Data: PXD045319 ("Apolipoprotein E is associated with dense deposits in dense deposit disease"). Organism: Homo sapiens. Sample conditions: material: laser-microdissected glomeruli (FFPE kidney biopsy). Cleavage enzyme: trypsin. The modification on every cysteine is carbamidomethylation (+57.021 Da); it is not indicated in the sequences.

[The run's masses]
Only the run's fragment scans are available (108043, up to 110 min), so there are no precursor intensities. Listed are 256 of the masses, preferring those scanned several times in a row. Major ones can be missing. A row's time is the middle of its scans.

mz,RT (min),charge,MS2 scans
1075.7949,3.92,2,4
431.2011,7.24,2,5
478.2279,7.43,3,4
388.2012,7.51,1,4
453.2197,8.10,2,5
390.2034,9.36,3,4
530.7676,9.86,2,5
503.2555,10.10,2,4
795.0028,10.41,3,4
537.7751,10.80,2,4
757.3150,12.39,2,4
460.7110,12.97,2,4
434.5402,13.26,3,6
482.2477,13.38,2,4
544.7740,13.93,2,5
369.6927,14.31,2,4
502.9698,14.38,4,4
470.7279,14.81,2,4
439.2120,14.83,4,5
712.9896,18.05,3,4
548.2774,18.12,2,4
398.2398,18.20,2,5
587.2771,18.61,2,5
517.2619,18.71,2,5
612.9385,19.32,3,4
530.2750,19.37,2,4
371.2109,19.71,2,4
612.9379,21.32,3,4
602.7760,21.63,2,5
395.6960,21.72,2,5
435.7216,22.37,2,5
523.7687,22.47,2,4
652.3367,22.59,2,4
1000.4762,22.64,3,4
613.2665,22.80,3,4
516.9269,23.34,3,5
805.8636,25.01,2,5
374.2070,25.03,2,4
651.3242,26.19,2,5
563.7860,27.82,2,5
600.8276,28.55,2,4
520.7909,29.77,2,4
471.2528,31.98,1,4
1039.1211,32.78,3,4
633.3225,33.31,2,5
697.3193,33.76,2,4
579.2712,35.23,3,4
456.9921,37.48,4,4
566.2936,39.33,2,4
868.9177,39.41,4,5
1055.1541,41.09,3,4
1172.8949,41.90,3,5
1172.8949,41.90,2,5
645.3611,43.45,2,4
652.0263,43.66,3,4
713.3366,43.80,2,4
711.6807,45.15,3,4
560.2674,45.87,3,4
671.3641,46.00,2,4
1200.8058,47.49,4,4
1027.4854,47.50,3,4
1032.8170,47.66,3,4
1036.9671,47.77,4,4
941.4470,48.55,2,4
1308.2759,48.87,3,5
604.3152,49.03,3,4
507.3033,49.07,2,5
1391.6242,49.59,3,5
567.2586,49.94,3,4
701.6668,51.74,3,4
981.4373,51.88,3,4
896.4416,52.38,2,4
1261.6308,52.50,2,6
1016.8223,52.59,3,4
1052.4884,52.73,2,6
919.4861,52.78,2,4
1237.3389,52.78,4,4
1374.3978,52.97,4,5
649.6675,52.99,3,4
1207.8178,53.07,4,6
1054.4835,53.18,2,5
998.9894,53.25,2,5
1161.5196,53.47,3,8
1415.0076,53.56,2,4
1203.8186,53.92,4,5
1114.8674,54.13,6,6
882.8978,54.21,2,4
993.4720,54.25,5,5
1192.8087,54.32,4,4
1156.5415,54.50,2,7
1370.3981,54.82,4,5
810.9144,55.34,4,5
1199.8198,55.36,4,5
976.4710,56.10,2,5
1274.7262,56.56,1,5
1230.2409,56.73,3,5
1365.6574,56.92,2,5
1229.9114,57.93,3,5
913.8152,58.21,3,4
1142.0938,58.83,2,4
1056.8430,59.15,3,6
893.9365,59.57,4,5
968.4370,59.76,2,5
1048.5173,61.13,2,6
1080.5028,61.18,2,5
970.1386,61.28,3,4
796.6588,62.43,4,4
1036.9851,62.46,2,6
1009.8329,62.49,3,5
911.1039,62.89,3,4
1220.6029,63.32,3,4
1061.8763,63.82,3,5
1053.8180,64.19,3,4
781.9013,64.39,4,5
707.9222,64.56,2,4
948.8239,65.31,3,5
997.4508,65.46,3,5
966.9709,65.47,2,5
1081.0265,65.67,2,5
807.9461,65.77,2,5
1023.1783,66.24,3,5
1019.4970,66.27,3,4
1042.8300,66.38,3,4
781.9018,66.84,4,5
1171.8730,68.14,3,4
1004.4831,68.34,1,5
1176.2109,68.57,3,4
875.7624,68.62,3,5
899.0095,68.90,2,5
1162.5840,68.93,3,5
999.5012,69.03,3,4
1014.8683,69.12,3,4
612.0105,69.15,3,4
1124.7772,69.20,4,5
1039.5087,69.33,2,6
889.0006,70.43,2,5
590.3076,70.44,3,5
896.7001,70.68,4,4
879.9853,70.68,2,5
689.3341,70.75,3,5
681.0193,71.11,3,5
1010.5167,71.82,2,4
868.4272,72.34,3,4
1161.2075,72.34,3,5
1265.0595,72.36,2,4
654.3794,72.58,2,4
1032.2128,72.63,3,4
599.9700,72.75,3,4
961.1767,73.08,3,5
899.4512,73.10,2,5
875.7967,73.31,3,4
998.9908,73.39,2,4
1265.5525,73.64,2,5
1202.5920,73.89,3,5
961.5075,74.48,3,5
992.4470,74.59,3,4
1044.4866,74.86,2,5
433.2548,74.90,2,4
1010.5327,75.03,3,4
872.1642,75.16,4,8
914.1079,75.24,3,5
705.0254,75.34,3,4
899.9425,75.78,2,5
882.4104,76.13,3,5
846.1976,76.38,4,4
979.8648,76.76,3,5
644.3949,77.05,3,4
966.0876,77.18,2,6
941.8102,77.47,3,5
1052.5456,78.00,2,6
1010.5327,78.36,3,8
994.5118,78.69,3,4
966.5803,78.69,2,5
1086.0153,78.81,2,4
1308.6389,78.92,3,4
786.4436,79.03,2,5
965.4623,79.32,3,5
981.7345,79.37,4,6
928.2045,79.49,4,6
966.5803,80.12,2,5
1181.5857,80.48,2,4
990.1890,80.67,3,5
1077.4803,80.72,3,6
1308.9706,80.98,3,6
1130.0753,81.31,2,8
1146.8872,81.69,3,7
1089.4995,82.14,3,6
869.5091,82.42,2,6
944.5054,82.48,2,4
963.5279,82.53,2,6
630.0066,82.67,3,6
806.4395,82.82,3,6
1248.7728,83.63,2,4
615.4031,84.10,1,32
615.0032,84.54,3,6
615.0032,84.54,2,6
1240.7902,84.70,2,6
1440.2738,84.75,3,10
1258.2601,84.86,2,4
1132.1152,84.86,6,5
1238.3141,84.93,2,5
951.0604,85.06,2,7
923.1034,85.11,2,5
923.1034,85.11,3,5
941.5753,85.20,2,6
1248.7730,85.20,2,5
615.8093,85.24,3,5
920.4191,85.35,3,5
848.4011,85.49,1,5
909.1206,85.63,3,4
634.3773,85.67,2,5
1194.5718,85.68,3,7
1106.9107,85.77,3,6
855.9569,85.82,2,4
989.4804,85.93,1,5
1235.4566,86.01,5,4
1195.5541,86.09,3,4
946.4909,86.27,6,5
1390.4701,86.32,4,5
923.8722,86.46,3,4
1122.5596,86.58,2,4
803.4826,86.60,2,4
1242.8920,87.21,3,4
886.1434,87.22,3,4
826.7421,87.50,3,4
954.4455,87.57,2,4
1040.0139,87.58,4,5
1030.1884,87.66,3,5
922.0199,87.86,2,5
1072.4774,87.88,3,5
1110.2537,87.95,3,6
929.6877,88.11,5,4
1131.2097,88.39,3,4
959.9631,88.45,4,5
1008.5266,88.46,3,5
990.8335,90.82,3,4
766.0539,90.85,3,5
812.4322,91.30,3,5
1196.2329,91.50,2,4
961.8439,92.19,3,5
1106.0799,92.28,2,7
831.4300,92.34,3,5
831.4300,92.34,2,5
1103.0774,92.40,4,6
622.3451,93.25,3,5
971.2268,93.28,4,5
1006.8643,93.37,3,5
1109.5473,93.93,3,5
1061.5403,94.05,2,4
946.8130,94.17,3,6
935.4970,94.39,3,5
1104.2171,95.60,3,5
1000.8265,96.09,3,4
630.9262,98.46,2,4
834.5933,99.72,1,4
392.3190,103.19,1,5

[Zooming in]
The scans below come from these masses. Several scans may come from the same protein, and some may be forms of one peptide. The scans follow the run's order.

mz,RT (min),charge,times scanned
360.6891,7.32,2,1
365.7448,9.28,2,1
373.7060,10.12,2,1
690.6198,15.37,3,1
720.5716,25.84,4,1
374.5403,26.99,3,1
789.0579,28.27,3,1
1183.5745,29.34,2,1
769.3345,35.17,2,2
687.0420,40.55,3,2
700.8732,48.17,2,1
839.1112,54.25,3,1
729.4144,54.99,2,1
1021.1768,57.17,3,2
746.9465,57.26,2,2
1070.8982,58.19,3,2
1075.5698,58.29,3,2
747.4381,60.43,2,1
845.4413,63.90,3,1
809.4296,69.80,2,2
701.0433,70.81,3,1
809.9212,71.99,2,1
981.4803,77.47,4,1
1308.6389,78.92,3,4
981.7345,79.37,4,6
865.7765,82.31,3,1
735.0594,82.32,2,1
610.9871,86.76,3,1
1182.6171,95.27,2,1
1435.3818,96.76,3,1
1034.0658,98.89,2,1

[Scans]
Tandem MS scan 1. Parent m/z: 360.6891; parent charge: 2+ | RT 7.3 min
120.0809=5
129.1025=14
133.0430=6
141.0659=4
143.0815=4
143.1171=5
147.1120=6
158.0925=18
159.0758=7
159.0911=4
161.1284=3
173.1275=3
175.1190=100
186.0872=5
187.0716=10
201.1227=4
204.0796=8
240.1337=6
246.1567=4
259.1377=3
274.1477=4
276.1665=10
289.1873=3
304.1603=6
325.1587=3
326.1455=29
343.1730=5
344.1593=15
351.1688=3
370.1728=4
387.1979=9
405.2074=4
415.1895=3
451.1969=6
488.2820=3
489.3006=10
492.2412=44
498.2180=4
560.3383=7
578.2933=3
Proposed sequence: AALACSK
Reliability: medium, 80%
Fragment matches: y1-H2O (129.1025), imm C(cam) (133.0430), b2 (143.0815), y1 (147.1120), y5 (578.2933)

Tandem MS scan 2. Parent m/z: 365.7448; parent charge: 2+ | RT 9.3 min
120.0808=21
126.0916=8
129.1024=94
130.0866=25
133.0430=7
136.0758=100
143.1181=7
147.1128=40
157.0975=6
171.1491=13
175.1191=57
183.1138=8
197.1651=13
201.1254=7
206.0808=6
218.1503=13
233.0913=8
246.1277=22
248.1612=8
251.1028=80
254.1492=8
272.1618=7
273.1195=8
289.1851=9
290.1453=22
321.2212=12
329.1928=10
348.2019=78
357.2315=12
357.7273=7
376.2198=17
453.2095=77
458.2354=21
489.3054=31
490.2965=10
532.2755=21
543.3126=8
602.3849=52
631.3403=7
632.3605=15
Proposed sequence: KLLSAAK
Reliability: high, 99%
Fragment matches: y1-H2O (129.1024), y1-NH3 (130.0866), y1 (147.1128), y2-NH3 (201.1254), y2 (218.1503), y3-NH3 (272.1618), y3 (289.1851), precursor-NH3++ (357.2315), y4 (376.2198), y5 (489.3054), y6 (602.3849)

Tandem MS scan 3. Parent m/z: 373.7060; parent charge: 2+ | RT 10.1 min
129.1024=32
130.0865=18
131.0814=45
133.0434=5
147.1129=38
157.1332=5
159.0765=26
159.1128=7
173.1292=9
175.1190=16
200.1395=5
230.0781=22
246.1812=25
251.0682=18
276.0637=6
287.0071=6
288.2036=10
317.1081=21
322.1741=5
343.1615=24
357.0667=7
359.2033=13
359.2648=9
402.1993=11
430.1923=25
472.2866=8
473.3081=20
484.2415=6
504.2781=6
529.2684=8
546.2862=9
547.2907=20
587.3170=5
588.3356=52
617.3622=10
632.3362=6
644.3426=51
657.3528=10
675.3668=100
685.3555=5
Proposed sequence: ASDNLVK
Reliability: high, 99%
Fragment matches: y1-H2O (129.1024), y1-NH3 (130.0865), a2 (131.0814), y1 (147.1129), b2 (159.0765), int. DN (230.0781), y2 (246.1812), int. SDN (317.1081), int. DNL (343.1615), y3 (359.2648), int. SDNL (430.1923), y4 (473.3081), y5 (588.3356), y6-H2O (657.3528), y6 (675.3668)

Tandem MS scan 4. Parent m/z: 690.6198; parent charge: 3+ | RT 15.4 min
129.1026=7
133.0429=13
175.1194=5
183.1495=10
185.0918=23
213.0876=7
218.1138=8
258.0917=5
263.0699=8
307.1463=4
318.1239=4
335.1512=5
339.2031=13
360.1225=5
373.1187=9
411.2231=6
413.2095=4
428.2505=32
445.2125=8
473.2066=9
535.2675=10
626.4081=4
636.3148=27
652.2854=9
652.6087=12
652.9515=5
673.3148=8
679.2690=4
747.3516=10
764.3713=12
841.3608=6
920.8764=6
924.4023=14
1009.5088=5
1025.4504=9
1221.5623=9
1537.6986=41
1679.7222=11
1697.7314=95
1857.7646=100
Proposed sequence: DPCCCRPVTCQTTVCR
Reliability: high, 99%
Fragment matches: imm C(cam) (133.0429), y1 (175.1194), a2 (185.0918), b2 (213.0876), int. PC (258.0917), y2-NH3 (318.1239), y2 (335.1512), b3 (373.1187), y4 (535.2675), y5 (636.3148), y6-NH3 (747.3516), y6 (764.3713), y14-NH3++ (920.8764), y7 (924.4023), y8 (1025.4504), y10 (1221.5623), y12 (1537.6986), y13-H2O (1679.7222), y13 (1697.7314), y14 (1857.7646)

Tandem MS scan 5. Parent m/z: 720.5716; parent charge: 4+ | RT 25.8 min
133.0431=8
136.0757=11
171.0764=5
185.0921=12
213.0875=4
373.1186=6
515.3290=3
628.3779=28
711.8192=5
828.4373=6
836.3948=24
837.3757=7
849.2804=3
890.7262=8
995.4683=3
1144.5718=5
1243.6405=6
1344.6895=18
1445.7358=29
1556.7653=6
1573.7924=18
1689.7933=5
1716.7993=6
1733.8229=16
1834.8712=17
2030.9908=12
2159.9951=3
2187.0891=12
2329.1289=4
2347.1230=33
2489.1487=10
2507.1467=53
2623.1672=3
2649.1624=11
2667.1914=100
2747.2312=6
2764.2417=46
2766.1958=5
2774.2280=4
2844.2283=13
Compared with scan 4, the neutral mass is about 809.42 Da heavier. The peaks in common include that scan's b2 and b3. Moved by the same mass: that scan's y2 to 1144.5718 (y9 here), y4 to 1344.6895 (y11 here), y5 to 1445.7358 (y12 here), y6 to 1573.7924 (y13 here), y7 to 1733.8229 (y14 here).
Proposed sequence: DPCCCRPVTCQTTVCRPVTCVPR
Reliability: high, 99%
Fragment matches: imm C(cam) (133.0431), a2 (185.0921), b2 (213.0875), b3 (373.1186), y7 (828.4373), y20+++ (836.3948), b6 (849.2804), y9 (1144.5718), y10 (1243.6405), y11 (1344.6895), y12 (1445.7358), y13-NH3 (1556.7653), y13 (1573.7924), y14-NH3 (1716.7993), y14 (1733.8229), y15 (1834.8712), y17 (2030.9908), y18 (2187.0891), y19-H2O (2329.1289), y19 (2347.1230), y20-H2O (2489.1487), y20 (2507.1467), y21-H2O (2649.1624), y21 (2667.1914), y22-NH3 (2747.2312), y22 (2764.2417)

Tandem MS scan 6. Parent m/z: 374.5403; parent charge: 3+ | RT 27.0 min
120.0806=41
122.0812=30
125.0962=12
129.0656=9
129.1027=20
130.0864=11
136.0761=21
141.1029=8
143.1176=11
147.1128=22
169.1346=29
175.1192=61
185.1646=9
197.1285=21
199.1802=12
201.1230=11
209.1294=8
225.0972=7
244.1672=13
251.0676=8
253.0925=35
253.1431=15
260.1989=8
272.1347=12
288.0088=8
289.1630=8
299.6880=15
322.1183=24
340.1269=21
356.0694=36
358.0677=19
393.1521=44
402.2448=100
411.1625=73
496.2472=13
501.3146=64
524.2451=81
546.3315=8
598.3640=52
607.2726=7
Proposed sequence: DHSAIPVINR
Reliability: high, 99%
Fragment matches: int. PV-CO (169.1346), y1 (175.1192), int. PV (197.1285), a2 (225.0972), b2 (253.0925), y2-NH3 (272.1347), y2 (289.1630), y5++ (299.6880), b3-H2O (322.1183), b3 (340.1269), b4-H2O (393.1521), y3 (402.2448), b4 (411.1625), y4 (501.3146), b5 (524.2451), y5 (598.3640)

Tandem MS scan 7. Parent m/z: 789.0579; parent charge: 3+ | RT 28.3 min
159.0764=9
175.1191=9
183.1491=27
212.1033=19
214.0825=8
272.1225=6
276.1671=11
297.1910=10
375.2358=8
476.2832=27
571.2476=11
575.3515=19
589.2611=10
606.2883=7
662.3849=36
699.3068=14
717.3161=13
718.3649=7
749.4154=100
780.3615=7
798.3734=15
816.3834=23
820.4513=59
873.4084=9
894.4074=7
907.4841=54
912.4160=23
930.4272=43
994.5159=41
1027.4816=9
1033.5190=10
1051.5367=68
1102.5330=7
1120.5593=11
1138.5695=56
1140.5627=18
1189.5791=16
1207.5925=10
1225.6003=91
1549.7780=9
Proposed sequence: ASASGSGAQVGGPISSGSSASSVTVTR
Reliability: high, 99%
Fragment matches: b2 (159.0764), y1 (175.1191), b3-H2O (212.1033), y2 (276.1671), y3 (375.2358), y4 (476.2832), b8-H2O (571.2476), y5 (575.3515), b8 (589.2611), y6 (662.3849), b9-H2O (699.3068), b9 (717.3161), y7 (749.4154), b10-H2O (798.3734), b10 (816.3834), y8 (820.4513), b11 (873.4084), y9 (907.4841), b12-H2O (912.4160), b12 (930.4272), y10 (994.5159), b13 (1027.4816), y11-H2O (1033.5190), y11 (1051.5367), y12-H2O (1120.5593), y12 (1138.5695), b14 (1140.5627), y13-H2O (1207.5925), y13 (1225.6003), y17 (1549.7780)

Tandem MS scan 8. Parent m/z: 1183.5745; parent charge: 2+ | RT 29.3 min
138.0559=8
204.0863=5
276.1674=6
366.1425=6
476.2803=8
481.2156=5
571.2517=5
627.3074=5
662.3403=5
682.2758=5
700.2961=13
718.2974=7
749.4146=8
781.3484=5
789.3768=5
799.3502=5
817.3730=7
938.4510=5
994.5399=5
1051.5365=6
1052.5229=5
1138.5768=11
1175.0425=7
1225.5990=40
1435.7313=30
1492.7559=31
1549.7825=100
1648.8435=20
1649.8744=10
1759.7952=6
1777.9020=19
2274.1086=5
Relative to scan 7, the neutral mass is about 0.98 Da heavier. Shared peaks include that scan's y2, y4, y7, y11, y12, y13 and y17. Moved by the same mass: that scan's b9 to 718.2974, b10 to 817.3730.
Proposed sequence: ASASGSGAQ(deam)VGGPISSGSSASSVTVTR
Reliability: fairly high, 90%
Fragment matches: y2 (276.1674), y4 (476.2803), b8-H2O (571.2517), b9-H2O (700.2961), b9 (718.2974), y7 (749.4146), a10 (789.3768), b10-H2O (799.3502), b10 (817.3730), y11 (1051.5365), y12 (1138.5768), precursor-NH3++ (1175.0425), y13 (1225.5990), y15 (1435.7313), y16 (1492.7559), y17 (1549.7825), y18 (1648.8435), y19 (1777.9020)

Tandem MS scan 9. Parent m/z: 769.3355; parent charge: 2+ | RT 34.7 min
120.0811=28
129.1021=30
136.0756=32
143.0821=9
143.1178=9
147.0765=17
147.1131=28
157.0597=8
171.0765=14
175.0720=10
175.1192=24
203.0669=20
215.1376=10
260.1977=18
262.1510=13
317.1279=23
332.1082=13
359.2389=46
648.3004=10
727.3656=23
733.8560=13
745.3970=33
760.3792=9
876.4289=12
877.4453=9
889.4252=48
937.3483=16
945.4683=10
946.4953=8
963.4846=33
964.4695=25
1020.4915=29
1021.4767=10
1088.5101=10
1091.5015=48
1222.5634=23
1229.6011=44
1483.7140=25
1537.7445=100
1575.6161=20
Proposed sequence: SN(deam)EDQSMGNWQIK
Reliability: high, 98%
Fragment matches: y1-H2O (129.1021), y1 (147.1131), a2 (175.0720), b2 (203.0669), y2 (260.1977), b3 (332.1082), y6 (745.3970), y7 (876.4289), y8-H2O (945.4683), y8 (963.4846)

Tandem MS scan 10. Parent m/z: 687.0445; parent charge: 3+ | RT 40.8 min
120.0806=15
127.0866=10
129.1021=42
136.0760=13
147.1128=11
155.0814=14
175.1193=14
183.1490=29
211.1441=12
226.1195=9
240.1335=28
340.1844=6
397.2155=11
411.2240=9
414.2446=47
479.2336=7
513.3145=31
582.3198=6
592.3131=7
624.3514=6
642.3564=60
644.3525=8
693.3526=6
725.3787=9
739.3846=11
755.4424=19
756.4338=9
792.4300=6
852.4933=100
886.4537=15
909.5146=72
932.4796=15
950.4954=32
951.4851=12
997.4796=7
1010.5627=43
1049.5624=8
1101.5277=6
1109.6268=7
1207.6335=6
Proposed sequence: EKPLAEGPQVTGPIEVPAAR
Reliability: high, 99%
Fragment matches: int. GP-CO (127.0866), int. GP (155.0814), y1 (175.1193), int. PL-CO (183.1490), int. PL (211.1441), int. PQ (226.1195), b2-H2O (240.1335), int. PIE (340.1844), y4-NH3 (397.2155), int. PLAE (411.2240), y4 (414.2446), y5 (513.3145), y6-H2O (624.3514), y6 (642.3564), b7 (725.3787), y7 (755.4424), y8 (852.4933), y9 (909.5146), b9-H2O (932.4796), b9 (950.4954), y10 (1010.5627), b10 (1049.5624), y11 (1109.6268), b12 (1207.6335)

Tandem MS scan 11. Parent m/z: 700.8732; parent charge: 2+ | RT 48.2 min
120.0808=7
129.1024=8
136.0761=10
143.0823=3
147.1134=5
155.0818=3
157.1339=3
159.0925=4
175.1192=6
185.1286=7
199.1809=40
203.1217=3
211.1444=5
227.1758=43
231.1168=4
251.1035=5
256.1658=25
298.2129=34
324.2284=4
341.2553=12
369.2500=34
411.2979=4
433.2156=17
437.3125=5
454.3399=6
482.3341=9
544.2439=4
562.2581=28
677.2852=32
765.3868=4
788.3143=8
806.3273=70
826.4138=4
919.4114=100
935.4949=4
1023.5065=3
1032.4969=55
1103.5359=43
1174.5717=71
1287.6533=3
Proposed sequence: LLAALLEDEGGSGR
Reliability: high, 99%
Fragment matches: int. AA (143.0823), int. LA-CO (157.1339), y1 (175.1192), int. LA (185.1286), a2 (199.1809), b2 (227.1758), int. LAA (256.1658), b3 (298.2129), a4 (341.2553), b4 (369.2500), y5 (433.2156), a5 (454.3399), b5 (482.3341), y6-H2O (544.2439), y6 (562.2581), y7 (677.2852), y8-H2O (788.3143), y8 (806.3273), y9 (919.4114), y10 (1032.4969), y11 (1103.5359), y12 (1174.5717), y13 (1287.6533)

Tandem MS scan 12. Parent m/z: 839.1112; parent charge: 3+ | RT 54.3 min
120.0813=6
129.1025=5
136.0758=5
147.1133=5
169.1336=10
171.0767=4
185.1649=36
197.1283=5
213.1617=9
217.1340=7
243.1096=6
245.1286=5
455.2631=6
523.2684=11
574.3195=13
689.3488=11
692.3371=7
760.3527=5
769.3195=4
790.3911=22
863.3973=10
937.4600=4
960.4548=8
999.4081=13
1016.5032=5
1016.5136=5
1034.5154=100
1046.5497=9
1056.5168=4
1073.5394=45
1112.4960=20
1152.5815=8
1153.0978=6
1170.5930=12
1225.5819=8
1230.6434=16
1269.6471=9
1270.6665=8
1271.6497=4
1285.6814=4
Proposed sequence: VIPSQEHLNGPLPVPFTN(deam)GEIQK
Reliability: fairly high, 90%
Fragment matches: imm F (120.0813), y1-H2O (129.1025), y1 (147.1133), int. PV-CO (169.1336), a2 (185.1649), int. PV (197.1283), b2 (213.1617), int. PF-CO (217.1340), int. PF (245.1286), y5 (574.3195), y6 (689.3488), int. PSQEHL (692.3371), y7 (790.3911), y8 (937.4600), y9-H2O (1016.5032), y9 (1034.5154), y11 (1230.6434), b12 (1285.6814)

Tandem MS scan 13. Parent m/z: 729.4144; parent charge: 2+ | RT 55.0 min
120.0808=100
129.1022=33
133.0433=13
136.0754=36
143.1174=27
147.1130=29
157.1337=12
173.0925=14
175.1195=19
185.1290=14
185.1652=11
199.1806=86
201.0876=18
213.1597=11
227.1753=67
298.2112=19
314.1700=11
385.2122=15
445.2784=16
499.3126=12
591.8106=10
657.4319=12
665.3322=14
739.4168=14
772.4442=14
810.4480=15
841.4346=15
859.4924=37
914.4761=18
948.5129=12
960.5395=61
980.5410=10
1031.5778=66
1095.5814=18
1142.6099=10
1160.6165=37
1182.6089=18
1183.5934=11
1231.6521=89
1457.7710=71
Proposed sequence: ILAQ(deam)ATSDLVNAIK
Reliability: high, 99%
Fragment matches: y1-H2O (129.1022), y1 (147.1130), int. LA-CO (157.1337), int. AT (173.0925), int. LA (185.1290), int. LV-CO (185.1652), a2 (199.1806), int. AQ(deam) (201.0876), int. LV (213.1597), b2 (227.1753), b3 (298.2112), int. LAQ(deam) (314.1700), y4 (445.2784), y6 (657.4319), y7 (772.4442), y8 (859.4924), b9 (914.4761), y9 (960.5395), y10 (1031.5778), y11-H2O (1142.6099), y11 (1160.6165), y12 (1231.6521)

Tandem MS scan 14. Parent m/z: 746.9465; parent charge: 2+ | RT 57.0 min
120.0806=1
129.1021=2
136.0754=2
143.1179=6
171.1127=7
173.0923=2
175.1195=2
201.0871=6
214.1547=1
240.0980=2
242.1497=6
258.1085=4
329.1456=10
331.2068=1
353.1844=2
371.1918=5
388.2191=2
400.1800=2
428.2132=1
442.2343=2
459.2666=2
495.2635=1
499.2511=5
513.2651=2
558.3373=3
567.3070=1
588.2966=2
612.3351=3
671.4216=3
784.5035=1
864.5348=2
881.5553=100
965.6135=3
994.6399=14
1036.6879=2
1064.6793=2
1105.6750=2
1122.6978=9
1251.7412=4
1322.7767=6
Proposed sequence: AVAEQIPLLVQGVR
Reliability: high, 99%
Fragment matches: a2 (143.1179), b2 (171.1127), int. AE-CO (173.0923), y1 (175.1195), int. AE (201.0871), a3 (214.1547), int. EQ-H2O (240.0980), b3 (242.1497), int. EQ (258.1085), int. AEQ (329.1456), y3 (331.2068), b4-H2O (353.1844), b4 (371.1918), int. VAEQ (428.2132), y4 (459.2666), b5 (499.2511), y5 (558.3373), b6 (612.3351), y6 (671.4216), y7 (784.5035), y8-NH3 (864.5348), y8 (881.5553), y9 (994.6399), y10-NH3 (1105.6750), y10 (1122.6978), y11 (1251.7412), y12 (1322.7767)

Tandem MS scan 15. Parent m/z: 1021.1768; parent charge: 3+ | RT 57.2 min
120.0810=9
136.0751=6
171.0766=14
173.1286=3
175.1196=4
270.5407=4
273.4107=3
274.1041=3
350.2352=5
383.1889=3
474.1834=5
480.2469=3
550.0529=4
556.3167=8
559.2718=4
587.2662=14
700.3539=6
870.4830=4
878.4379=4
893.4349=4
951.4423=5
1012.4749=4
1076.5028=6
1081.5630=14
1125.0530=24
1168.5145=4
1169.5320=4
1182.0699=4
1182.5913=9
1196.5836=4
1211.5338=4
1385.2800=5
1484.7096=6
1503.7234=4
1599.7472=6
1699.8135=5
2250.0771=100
Proposed sequence: SGEEALIIPPDAVAVDCKDPDDVVPVGQR
Reliability: fairly high, 90%
Fragment matches: y1 (175.1196), b3 (274.1041), b5 (474.1834), int. PPDAV (480.2469), y5 (556.3167), a6 (559.2718), b6 (587.2662), b7 (700.3539), y20++ (1076.5028), y10 (1081.5630), y21++ (1125.0530), y11 (1196.5836), y13 (1484.7096), y14 (1599.7472)

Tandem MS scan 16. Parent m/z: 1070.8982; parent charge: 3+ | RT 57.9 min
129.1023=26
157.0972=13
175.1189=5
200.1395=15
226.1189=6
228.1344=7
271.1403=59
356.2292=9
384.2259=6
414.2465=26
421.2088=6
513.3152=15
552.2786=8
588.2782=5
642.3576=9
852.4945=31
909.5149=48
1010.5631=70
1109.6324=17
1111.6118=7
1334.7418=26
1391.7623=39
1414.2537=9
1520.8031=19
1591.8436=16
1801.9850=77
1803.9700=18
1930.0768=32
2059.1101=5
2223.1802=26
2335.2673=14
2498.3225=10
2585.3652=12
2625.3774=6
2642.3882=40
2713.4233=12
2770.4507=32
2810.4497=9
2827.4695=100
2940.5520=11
Against scan 10, this peptide measures about 1151.56 Da heavier. Recurring here: scan 10's y1, y4, y5, y6, y8, y9, y10 and y11.
Proposed sequence: GVNIGGAGSYIYEKPLAEGPQVTGPIEVPAAR
Reliability: high, 99%
Fragment matches: a2 (129.1023), b2 (157.0972), y1 (175.1189), int. NI-CO (200.1395), int. PQ (226.1189), int. NI (228.1344), b3 (271.1403), a4 (356.2292), b4 (384.2259), y4 (414.2465), int. YEK (421.2088), y5 (513.3152), b7-NH3 (552.2786), y6 (642.3576), y8 (852.4945), y9 (909.5149), y10 (1010.5631), y11 (1109.6324), y13 (1334.7418), y14 (1391.7623), y15 (1520.8031), y16 (1591.8436), y18 (1801.9850), y19 (1930.0768), y20 (2059.1101), y22 (2335.2673), y23 (2498.3225), y24 (2585.3652), y25-NH3 (2625.3774), y25 (2642.3882), y26 (2713.4233), y27 (2770.4507), y28-NH3 (2810.4497), y28 (2827.4695), y29 (2940.5520)

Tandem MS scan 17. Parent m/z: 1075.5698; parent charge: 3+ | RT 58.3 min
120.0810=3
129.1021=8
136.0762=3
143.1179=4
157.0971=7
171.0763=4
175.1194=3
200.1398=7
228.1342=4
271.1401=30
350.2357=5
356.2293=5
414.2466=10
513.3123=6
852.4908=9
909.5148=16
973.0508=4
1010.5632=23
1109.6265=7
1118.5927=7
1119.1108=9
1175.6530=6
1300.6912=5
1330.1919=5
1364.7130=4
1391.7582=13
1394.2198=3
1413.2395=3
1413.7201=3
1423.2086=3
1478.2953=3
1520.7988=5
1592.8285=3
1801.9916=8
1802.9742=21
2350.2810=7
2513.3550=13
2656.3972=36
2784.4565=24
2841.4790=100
Compared with scan 16, the neutral mass is about 14.01 Da heavier. The peaks in common include that scan's y4, y5, y8, y9, y10, y11, y14 and y18. Shifted by that mass: scan 16's y25 to 2656.3972, y27 to 2784.4565, y28 to 2841.4790.
Proposed sequence: GVNIGGAGSYIYEK(me)PLAEGPQVTGPIEVPAAR
Reliability: medium, 65%
Alternatives: GVNIGGAGSYIYE(me)KPLAEGPQVTGPIEVPAAR (very low, 20%)
The site of the modification is ambiguous.
Fragment matches (top candidate): a2 (129.1021), imm Y (136.0762), b2 (157.0971), y1 (175.1194), int. NI-CO (200.1398), int. NI (228.1342), b3 (271.1401), y4 (414.2466), y5 (513.3123), y8 (852.4908), y9 (909.5148), y10 (1010.5632), y11 (1109.6265), y21++ (1118.5927), y14 (1391.7582), y18 (1801.9916), y25 (2656.3972), y27 (2784.4565), y28 (2841.4790)

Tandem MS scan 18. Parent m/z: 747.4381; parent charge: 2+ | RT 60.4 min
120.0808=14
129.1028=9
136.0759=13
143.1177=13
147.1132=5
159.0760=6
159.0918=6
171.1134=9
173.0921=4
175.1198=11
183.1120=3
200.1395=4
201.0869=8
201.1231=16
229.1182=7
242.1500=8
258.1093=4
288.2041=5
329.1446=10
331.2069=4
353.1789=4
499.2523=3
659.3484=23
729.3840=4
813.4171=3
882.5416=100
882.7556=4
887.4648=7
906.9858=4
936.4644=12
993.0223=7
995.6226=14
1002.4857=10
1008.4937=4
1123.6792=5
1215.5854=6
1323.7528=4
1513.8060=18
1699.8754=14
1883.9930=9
Against scan 14, this peptide measures about 0.98 Da heavier. Shared peaks include scan 14's b2, b3, b5, y1 and y3. Moved by the same mass: that scan's y8 to 882.5416, y9 to 995.6226, y10 to 1123.6792, y12 to 1323.7528.
Proposed sequence: AVAEQIPLLVQ(deam)GVR
Reliability: fairly high, 95%
Fragment matches: a2 (143.1177), b2 (171.1134), int. AE-CO (173.0921), y1 (175.1198), int. AE (201.0869), int. VQ(deam)-CO (201.1231), int. VQ(deam) (229.1182), b3 (242.1500), int. EQ (258.1093), int. AEQ (329.1446), y3 (331.2069), b4-H2O (353.1789), b5 (499.2523), y8 (882.5416), y9 (995.6226), y10 (1123.6792), y12 (1323.7528)

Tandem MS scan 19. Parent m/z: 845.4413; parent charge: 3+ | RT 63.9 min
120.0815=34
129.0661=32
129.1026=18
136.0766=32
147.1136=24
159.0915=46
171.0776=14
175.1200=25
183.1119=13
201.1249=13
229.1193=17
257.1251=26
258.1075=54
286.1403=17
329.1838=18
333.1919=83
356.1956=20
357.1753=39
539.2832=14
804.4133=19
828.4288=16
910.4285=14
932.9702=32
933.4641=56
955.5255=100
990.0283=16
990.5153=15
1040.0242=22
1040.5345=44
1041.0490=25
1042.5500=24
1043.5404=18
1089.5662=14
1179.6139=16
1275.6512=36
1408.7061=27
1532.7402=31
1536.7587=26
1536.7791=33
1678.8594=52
Proposed sequence: AGQ(deam)VVTIWAAGAGATHSPPTDLVWK
Reliability: fairly high, 95%
Fragment matches: b2 (129.0661), y1-H2O (129.1026), y1 (147.1136), imm W (159.0915), int. VT-H2O (183.1119), int. VT (201.1249), int. Q(deam)V (229.1193), int. AGAG (257.1251), b3 (258.1075), int. GQ(deam)V (286.1403), a4 (329.1838), y2 (333.1919), b4 (357.1753), b6-H2O (539.2832), y16++ (804.4133), y18++ (932.9702), y18++ M+1 (933.4641), y8 (955.5255), y20++ (1040.0242), y20++ M+1 (1040.5345), y9 (1042.5500), y21++ (1089.5662), y10 (1179.6139), y13 (1408.7061), y15 (1536.7791), y17 (1678.8594)

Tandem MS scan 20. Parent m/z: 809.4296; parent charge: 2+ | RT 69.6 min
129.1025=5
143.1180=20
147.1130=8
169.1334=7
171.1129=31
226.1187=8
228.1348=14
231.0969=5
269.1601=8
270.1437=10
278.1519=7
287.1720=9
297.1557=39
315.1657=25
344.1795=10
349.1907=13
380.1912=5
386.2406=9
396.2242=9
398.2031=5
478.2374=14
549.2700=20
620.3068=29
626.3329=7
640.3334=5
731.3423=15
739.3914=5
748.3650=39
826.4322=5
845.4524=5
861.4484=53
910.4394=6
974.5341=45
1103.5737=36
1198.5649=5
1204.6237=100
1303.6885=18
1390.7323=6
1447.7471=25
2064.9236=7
Proposed sequence: VAGSVTELIQAAEAMK
Reliability: high, 99%
Fragment matches: y1-H2O (129.1025), a2 (143.1180), y1 (147.1130), b2 (171.1129), b3 (228.1348), int. TE (231.0969), y2 (278.1519), a4 (287.1720), b4-H2O (297.1557), b4 (315.1657), int. TEL (344.1795), y3 (349.1907), b5-H2O (396.2242), y4 (478.2374), y5 (549.2700), y6 (620.3068), y7-NH3 (731.3423), b8-H2O (739.3914), y7 (748.3650), y8 (861.4484), y9 (974.5341), y10 (1103.5737), y11 (1204.6237), y12 (1303.6885), y13 (1390.7323), y14 (1447.7471)

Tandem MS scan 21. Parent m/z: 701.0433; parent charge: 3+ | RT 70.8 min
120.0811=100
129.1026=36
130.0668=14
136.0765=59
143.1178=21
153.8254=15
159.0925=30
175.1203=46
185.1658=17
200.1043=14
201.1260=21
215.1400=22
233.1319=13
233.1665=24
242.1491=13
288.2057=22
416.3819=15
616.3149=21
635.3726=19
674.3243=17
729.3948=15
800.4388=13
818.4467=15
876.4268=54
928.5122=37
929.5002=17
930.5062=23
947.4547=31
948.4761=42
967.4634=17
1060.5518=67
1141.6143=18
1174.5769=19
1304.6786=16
Proposed sequence: EK(me)MVGGIAQIIAAQEEMLR
Reliability: very low, 30%
Alternatives: E(me)KMVGGIAQIIAAQEEMLR (very low, 10%)
The site of the modification is ambiguous.
Fragment matches (top candidate): y1 (175.1203), int. GIA (242.1491), y2 (288.2057), b6 (616.3149), b7 (729.3948), b8 (800.4388), y7 (876.4268), y8 (947.4547), y9 (1060.5518)

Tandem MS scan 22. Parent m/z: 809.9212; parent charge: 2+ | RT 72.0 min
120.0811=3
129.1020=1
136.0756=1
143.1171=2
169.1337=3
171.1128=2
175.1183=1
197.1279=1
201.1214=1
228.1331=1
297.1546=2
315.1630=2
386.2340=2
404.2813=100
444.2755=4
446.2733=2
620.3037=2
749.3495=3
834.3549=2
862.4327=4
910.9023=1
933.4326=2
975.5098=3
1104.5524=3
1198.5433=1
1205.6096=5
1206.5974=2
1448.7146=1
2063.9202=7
Against scan 20, this peptide measures about 0.98 Da heavier. Shared peaks include scan 20's b2, b3, b4 and y6. Moved by the same mass: that scan's y7 to 749.3495, y8 to 862.4327, y9 to 975.5098, y10 to 1104.5524, y11 to 1205.6096.
Proposed sequence: VAGSVTELIQ(deam)AAEAMK
Reliability: high, 99%
Fragment matches: y1-H2O (129.1020), a2 (143.1171), b2 (171.1128), b3 (228.1331), b4-H2O (297.1546), b4 (315.1630), y6 (620.3037), y7 (749.3495), y8 (862.4327), y9 (975.5098), y10 (1104.5524), y11 (1205.6096), y14 (1448.7146)

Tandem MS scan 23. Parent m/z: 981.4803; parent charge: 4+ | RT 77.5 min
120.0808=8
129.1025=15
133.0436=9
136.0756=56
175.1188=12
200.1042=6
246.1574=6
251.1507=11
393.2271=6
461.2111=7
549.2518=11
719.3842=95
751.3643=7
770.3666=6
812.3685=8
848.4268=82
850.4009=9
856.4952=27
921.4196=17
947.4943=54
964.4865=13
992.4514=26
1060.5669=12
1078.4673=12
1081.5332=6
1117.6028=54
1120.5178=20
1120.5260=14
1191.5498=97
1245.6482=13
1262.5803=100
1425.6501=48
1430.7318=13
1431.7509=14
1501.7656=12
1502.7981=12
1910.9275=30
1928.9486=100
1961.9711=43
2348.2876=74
Proposed sequence: ALCGFTEAAAQAAYLVGVSDPNSQAGQQGLVEPTQFAR
Reliability: high, 99%
Fragment matches: imm F (120.0808), imm C(cam) (133.0436), imm Y (136.0756), y1 (175.1188), int. AQ (200.1042), y2 (246.1574), y3 (393.2271), b5 (549.2518), y6 (719.3842), y7 (848.4268), b9 (921.4196), y8 (947.4943), y18++ (964.4865), b10 (992.4514), y9 (1060.5669), y10 (1117.6028), b11 (1120.5178), b12 (1191.5498), y11 (1245.6482), b13 (1262.5803), b14 (1425.6501), y13 (1430.7318), y14 (1501.7656), y18-NH3 (1910.9275)

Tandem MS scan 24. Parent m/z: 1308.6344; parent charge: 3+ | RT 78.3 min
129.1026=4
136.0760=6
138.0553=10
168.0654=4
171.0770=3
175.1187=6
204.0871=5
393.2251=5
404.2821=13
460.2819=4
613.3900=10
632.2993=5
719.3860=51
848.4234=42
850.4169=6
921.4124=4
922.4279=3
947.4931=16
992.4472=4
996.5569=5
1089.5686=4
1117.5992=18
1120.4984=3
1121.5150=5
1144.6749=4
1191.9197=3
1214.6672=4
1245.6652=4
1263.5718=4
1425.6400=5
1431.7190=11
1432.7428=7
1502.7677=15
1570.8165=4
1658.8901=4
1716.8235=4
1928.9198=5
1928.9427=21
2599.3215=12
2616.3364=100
Compared with scan 23, this peptide measures about 0.99 Da heavier. Shared peaks include that scan's b14, y1, y3, y6, y7, y8, y10 and y11. Moved by the same mass: that scan's y13 to 1431.7190, y14 to 1502.7677.
Proposed sequence: ALCGFTEAAAQAAYLVGVSDPNSQAGQ(deam)QGLVEPTQFAR
Reliability: fairly high, 85%
Fragment matches: imm Y (136.0760), y1 (175.1187), y3 (393.2251), y6 (719.3860), y7 (848.4234), y16-H2O++ (850.4169), b9 (921.4124), y8 (947.4931), b10 (992.4472), y10 (1117.5992), b11 (1120.4984), y11 (1245.6652), b14 (1425.6400), y13 (1431.7190), y14 (1502.7677), y18 (1928.9427)

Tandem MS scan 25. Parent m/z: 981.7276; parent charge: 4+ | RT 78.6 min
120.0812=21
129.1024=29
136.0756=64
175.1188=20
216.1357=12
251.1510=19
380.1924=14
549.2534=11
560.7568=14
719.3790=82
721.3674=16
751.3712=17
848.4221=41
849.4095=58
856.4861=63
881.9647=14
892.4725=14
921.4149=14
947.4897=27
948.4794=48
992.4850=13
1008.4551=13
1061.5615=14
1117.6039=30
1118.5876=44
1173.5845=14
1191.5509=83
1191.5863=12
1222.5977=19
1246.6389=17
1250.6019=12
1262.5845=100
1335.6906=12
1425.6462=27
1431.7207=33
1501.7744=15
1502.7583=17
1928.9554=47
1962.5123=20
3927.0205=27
Proposed sequence: no peptide assigned

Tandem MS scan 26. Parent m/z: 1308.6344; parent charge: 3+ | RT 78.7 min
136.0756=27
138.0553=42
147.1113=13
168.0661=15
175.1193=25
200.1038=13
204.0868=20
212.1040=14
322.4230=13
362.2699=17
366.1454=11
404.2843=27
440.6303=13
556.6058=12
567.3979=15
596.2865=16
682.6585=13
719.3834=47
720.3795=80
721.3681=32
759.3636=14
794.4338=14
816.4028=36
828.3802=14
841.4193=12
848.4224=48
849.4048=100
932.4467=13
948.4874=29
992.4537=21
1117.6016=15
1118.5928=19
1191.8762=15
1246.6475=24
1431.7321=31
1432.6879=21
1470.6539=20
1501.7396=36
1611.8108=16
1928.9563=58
Proposed sequence: ALCGFTEAAAQAAYLVGVSDPNSQAGQQGLVEPTQ(deam)FAR
Reliability: low, 50%
Fragment matches: imm Y (136.0756), y1 (175.1193), int. AQ (200.1038), int. PN (212.1040), y6 (720.3795), y7 (849.4048), y8 (948.4874), b10 (992.4537), y10 (1118.5928), y11 (1246.6475), y13 (1431.7321), y18 (1928.9563)

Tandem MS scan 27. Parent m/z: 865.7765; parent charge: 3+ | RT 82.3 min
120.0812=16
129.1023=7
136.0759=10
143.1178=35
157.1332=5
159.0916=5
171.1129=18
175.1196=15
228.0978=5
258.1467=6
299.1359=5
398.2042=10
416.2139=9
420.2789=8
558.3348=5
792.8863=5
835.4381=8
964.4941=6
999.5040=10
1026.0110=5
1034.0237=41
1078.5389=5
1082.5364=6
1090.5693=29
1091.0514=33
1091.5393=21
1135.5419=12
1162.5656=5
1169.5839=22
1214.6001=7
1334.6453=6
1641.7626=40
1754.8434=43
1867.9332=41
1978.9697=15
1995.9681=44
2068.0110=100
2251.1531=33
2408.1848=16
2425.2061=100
Proposed sequence: AVSSAIAQLLGEVAQGNENYAGIAAR and a sodium ion in place of a proton (+21.982 Da), position not fixed by the fragments
Reliability: fairly high, 90%
Fragment matches: imm Y (136.0759), a2 (143.1178), b2 (171.1129), y1 (175.1196), b3 (258.1467), b5-H2O (398.2042), b5 (416.2139), y6 (558.3348), y15++ (792.8863), y8 (835.4381), y9 (964.4941), y20++ (1034.0237), y10 (1078.5389), y21++ (1090.5693), y11 (1135.5419), y23++ (1169.5839), y13 (1334.6453), y16 (1641.7626), y17 (1754.8434), y18 (1867.9332), y19-NH3 (1978.9697), y19 (1995.9681), y22 (2251.1531), y24-NH3 (2408.1848), y24 (2425.2061)

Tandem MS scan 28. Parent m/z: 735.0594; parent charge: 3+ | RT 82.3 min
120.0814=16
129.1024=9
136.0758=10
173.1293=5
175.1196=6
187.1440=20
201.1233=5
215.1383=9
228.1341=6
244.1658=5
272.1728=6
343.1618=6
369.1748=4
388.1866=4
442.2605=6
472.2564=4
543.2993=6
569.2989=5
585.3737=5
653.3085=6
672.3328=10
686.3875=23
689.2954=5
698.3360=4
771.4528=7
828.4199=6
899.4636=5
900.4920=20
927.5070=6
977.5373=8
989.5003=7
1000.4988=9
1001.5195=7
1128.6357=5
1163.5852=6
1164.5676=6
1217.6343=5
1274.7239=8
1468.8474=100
Proposed sequence: TLAESALQLLYTAK(fo)EAGGNPK
Reliability: fairly high, 90%
Fragment matches: y1-H2O (129.1024), imm Y (136.0758), a2 (187.1440), b2 (215.1383), y2 (244.1658), y5 (472.2564), y6 (543.2993), y7 (672.3328), y8 (828.4199), y9 (899.4636), b9 (927.5070), y10 (1000.4988), y11 (1163.5852)

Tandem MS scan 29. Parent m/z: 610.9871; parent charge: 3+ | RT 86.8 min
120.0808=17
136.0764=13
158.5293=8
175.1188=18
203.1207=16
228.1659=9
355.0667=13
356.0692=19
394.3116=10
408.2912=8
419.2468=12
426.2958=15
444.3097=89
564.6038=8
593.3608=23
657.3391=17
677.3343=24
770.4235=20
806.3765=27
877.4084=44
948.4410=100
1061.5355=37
Proposed sequence: MVGGIAQIIAAQ(deam)EEMLR
Reliability: high, 99%
Fragment matches: y1 (175.1188), a2 (203.1207), y3 (419.2468), b7 (657.3391), y5 (677.3343), b8 (770.4235), y6 (806.3765), y7 (877.4084), y8 (948.4410), y9 (1061.5355)

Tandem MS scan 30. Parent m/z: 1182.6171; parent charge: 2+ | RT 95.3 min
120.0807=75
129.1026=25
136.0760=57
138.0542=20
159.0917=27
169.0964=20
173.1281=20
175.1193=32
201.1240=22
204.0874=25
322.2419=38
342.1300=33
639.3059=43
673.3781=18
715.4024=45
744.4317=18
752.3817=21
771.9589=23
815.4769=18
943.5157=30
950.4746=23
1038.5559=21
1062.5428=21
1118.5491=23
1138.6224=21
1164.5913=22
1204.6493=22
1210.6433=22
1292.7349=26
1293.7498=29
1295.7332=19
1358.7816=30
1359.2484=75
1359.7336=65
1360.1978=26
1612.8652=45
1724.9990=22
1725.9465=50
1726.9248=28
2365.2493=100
Proposed sequence: PEDPTVIAENELLGAAAAIEAAAK
Reliability: fairly high, 90%
Fragment matches: y1-H2O (129.1026), y2-NH3 (201.1240), b3 (342.1300), b6 (639.3059), y7 (673.3781), y8 (744.4317), b7 (752.3817), y9 (815.4769), y11 (943.5157), y17 (1612.8652), y18 (1725.9465)

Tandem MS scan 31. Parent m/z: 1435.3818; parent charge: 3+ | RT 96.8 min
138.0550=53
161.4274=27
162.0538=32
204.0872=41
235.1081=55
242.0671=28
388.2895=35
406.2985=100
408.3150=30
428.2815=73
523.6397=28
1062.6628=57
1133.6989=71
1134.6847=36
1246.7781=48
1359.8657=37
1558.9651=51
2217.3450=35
Proposed sequence: SFTLDFGDYQDGYYSVQTTEGEQIAQLIAGYIDIILKK with an M+1 precursor
Reliability: low, 55%
Fragment matches: b2 (235.1081), y3 (388.2895), y9 (1062.6628), y10 (1133.6989), y11 (1246.7781), y12 (1359.8657), y14 (1558.9651)

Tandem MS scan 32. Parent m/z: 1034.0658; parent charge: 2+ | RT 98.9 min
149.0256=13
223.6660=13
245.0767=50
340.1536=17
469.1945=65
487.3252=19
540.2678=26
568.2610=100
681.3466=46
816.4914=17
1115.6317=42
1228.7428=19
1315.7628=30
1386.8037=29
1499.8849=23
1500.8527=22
Proposed sequence: (pyro)-QLDEVLASIDALTEVVAAVK
Reliability: fairly high, 90%
Fragment matches: int. DE (245.0767), b3 (340.1536), b4 (469.1945), y5 (487.3252), a5 (540.2678), b5 (568.2610), b6 (681.3466), y8 (816.4914), y11 (1115.6317), y12 (1228.7428), y13 (1315.7628), y14 (1386.8037), y15 (1499.8849)

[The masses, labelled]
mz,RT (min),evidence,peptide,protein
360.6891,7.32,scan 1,AALACSK (uncertain),"ANPEP (or a close relative), if the peptide is right"
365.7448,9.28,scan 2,KLLSAAK,TLN1
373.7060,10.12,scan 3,ASDNLVK,TLN1
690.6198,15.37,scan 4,DPCCCRPVTCQTTVCR,"KRTAP2-1 (or a close relative), a contaminant"
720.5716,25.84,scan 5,DPCCCRPVTCQTTVCRPVTCVPR,"KRTAP2-1 (or a close relative), a contaminant"
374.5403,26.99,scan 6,DHSAIPVINR,ANPEP
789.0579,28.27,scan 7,ASASGSGAQVGGPISSGSSASSVTVTR,LMNA
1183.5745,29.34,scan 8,ASASGSGAQ(deam)VGGPISSGSSASSVTVTR,LMNA
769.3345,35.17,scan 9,SN(deam)EDQSMGNWQIK,LMNA
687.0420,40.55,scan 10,EKPLAEGPQVTGPIEVPAAR,CRIP2
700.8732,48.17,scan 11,LLAALLEDEGGSGR,TLN1
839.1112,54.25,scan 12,VIPSQEHLNGPLPVPFTN(deam)GEIQK,NHERF1
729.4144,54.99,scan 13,ILAQ(deam)ATSDLVNAIK,TLN1
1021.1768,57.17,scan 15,SGEEALIIPPDAVAVDCKDPDDVVPVGQR,ITM2B
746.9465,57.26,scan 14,AVAEQIPLLVQGVR,TLN1
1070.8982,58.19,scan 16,GVNIGGAGSYIYEKPLAEGPQVTGPIEVPAAR,CRIP2
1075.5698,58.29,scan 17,GVNIGGAGSYIYEK(me)PLAEGPQVTGPIEVPAAR (site uncertain),CRIP2
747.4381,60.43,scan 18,AVAEQIPLLVQ(deam)GVR,TLN1
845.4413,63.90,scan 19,AGQ(deam)VVTIWAAGAGATHSPPTDLVWK,LMNA
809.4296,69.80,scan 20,VAGSVTELIQAAEAMK,TLN1
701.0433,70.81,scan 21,EK(me)MVGGIAQIIAAQEEMLR (only a guess),"TLN1, if the peptide is right"
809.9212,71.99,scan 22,VAGSVTELIQ(deam)AAEAMK,TLN1
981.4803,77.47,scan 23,ALCGFTEAAAQAAYLVGVSDPNSQAGQQGLVEPTQFAR,TLN1
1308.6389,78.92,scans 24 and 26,ALCGFTEAAAQAAYLVGVSDPNSQAGQ(deam)QGLVEPTQFAR,TLN1
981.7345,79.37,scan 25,unassigned,-
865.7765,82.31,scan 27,"AVSSAIAQLLGEVAQGNENYAGIAAR, carrying a sodium ion in place of a proton (+21.982 Da) at an undetermined site",TLN1
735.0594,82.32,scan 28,TLAESALQLLYTAK(fo)EAGGNPK,TLN1
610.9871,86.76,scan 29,MVGGIAQIIAAQ(deam)EEMLR,TLN1
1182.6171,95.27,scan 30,PEDPTVIAENELLGAAAAIEAAAK,TLN1
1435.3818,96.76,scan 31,SFTLDFGDYQDGYYSVQTTEGEQIAQLIAGYIDIILKK with an M+1 precursor (uncertain),"TLN1, if the peptide is right"
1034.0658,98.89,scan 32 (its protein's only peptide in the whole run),(pyro)-QLDEVLASIDALTEVVAAVK,HAO2 (rests on one peptide)

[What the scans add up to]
- Scans 2, 3, 11, 13, 14, 18, 20, 22, 23, 24, 27, 28, 29 and 30: 11 peptides of Talin-1 (TLN1, Q9Y490). These scans cover residues 593-606, 828-841, 855-861, 958-971, 1097-1122, 1432-1469, 1767-1787, 2276-2291, 2298-2321, 2466-2472 and 2494-2510 of its 2541 residues. Scans 21, 26 and 31 may belong here too.
- Scans 4 and 5: 2 peptides of Keratin-associated protein 2-1 (KRTAP2-1, Q9BYU5), a common contaminant. These scans cover residues 27-49 of its 128 residues. Each could also come from a close relative.
- Scans 7, 8, 9 and 19: 3 peptides of Prelamin-A/C (LMNA, P02545). These scans cover residues 458-470, 491-515 and 598-624 of its 664 residues.
- Scans 10, 16 and 17: 2 peptides of Cysteine-rich protein 2 (CRIP2, P52943). These scans cover residues 66-97 of its 208 residues.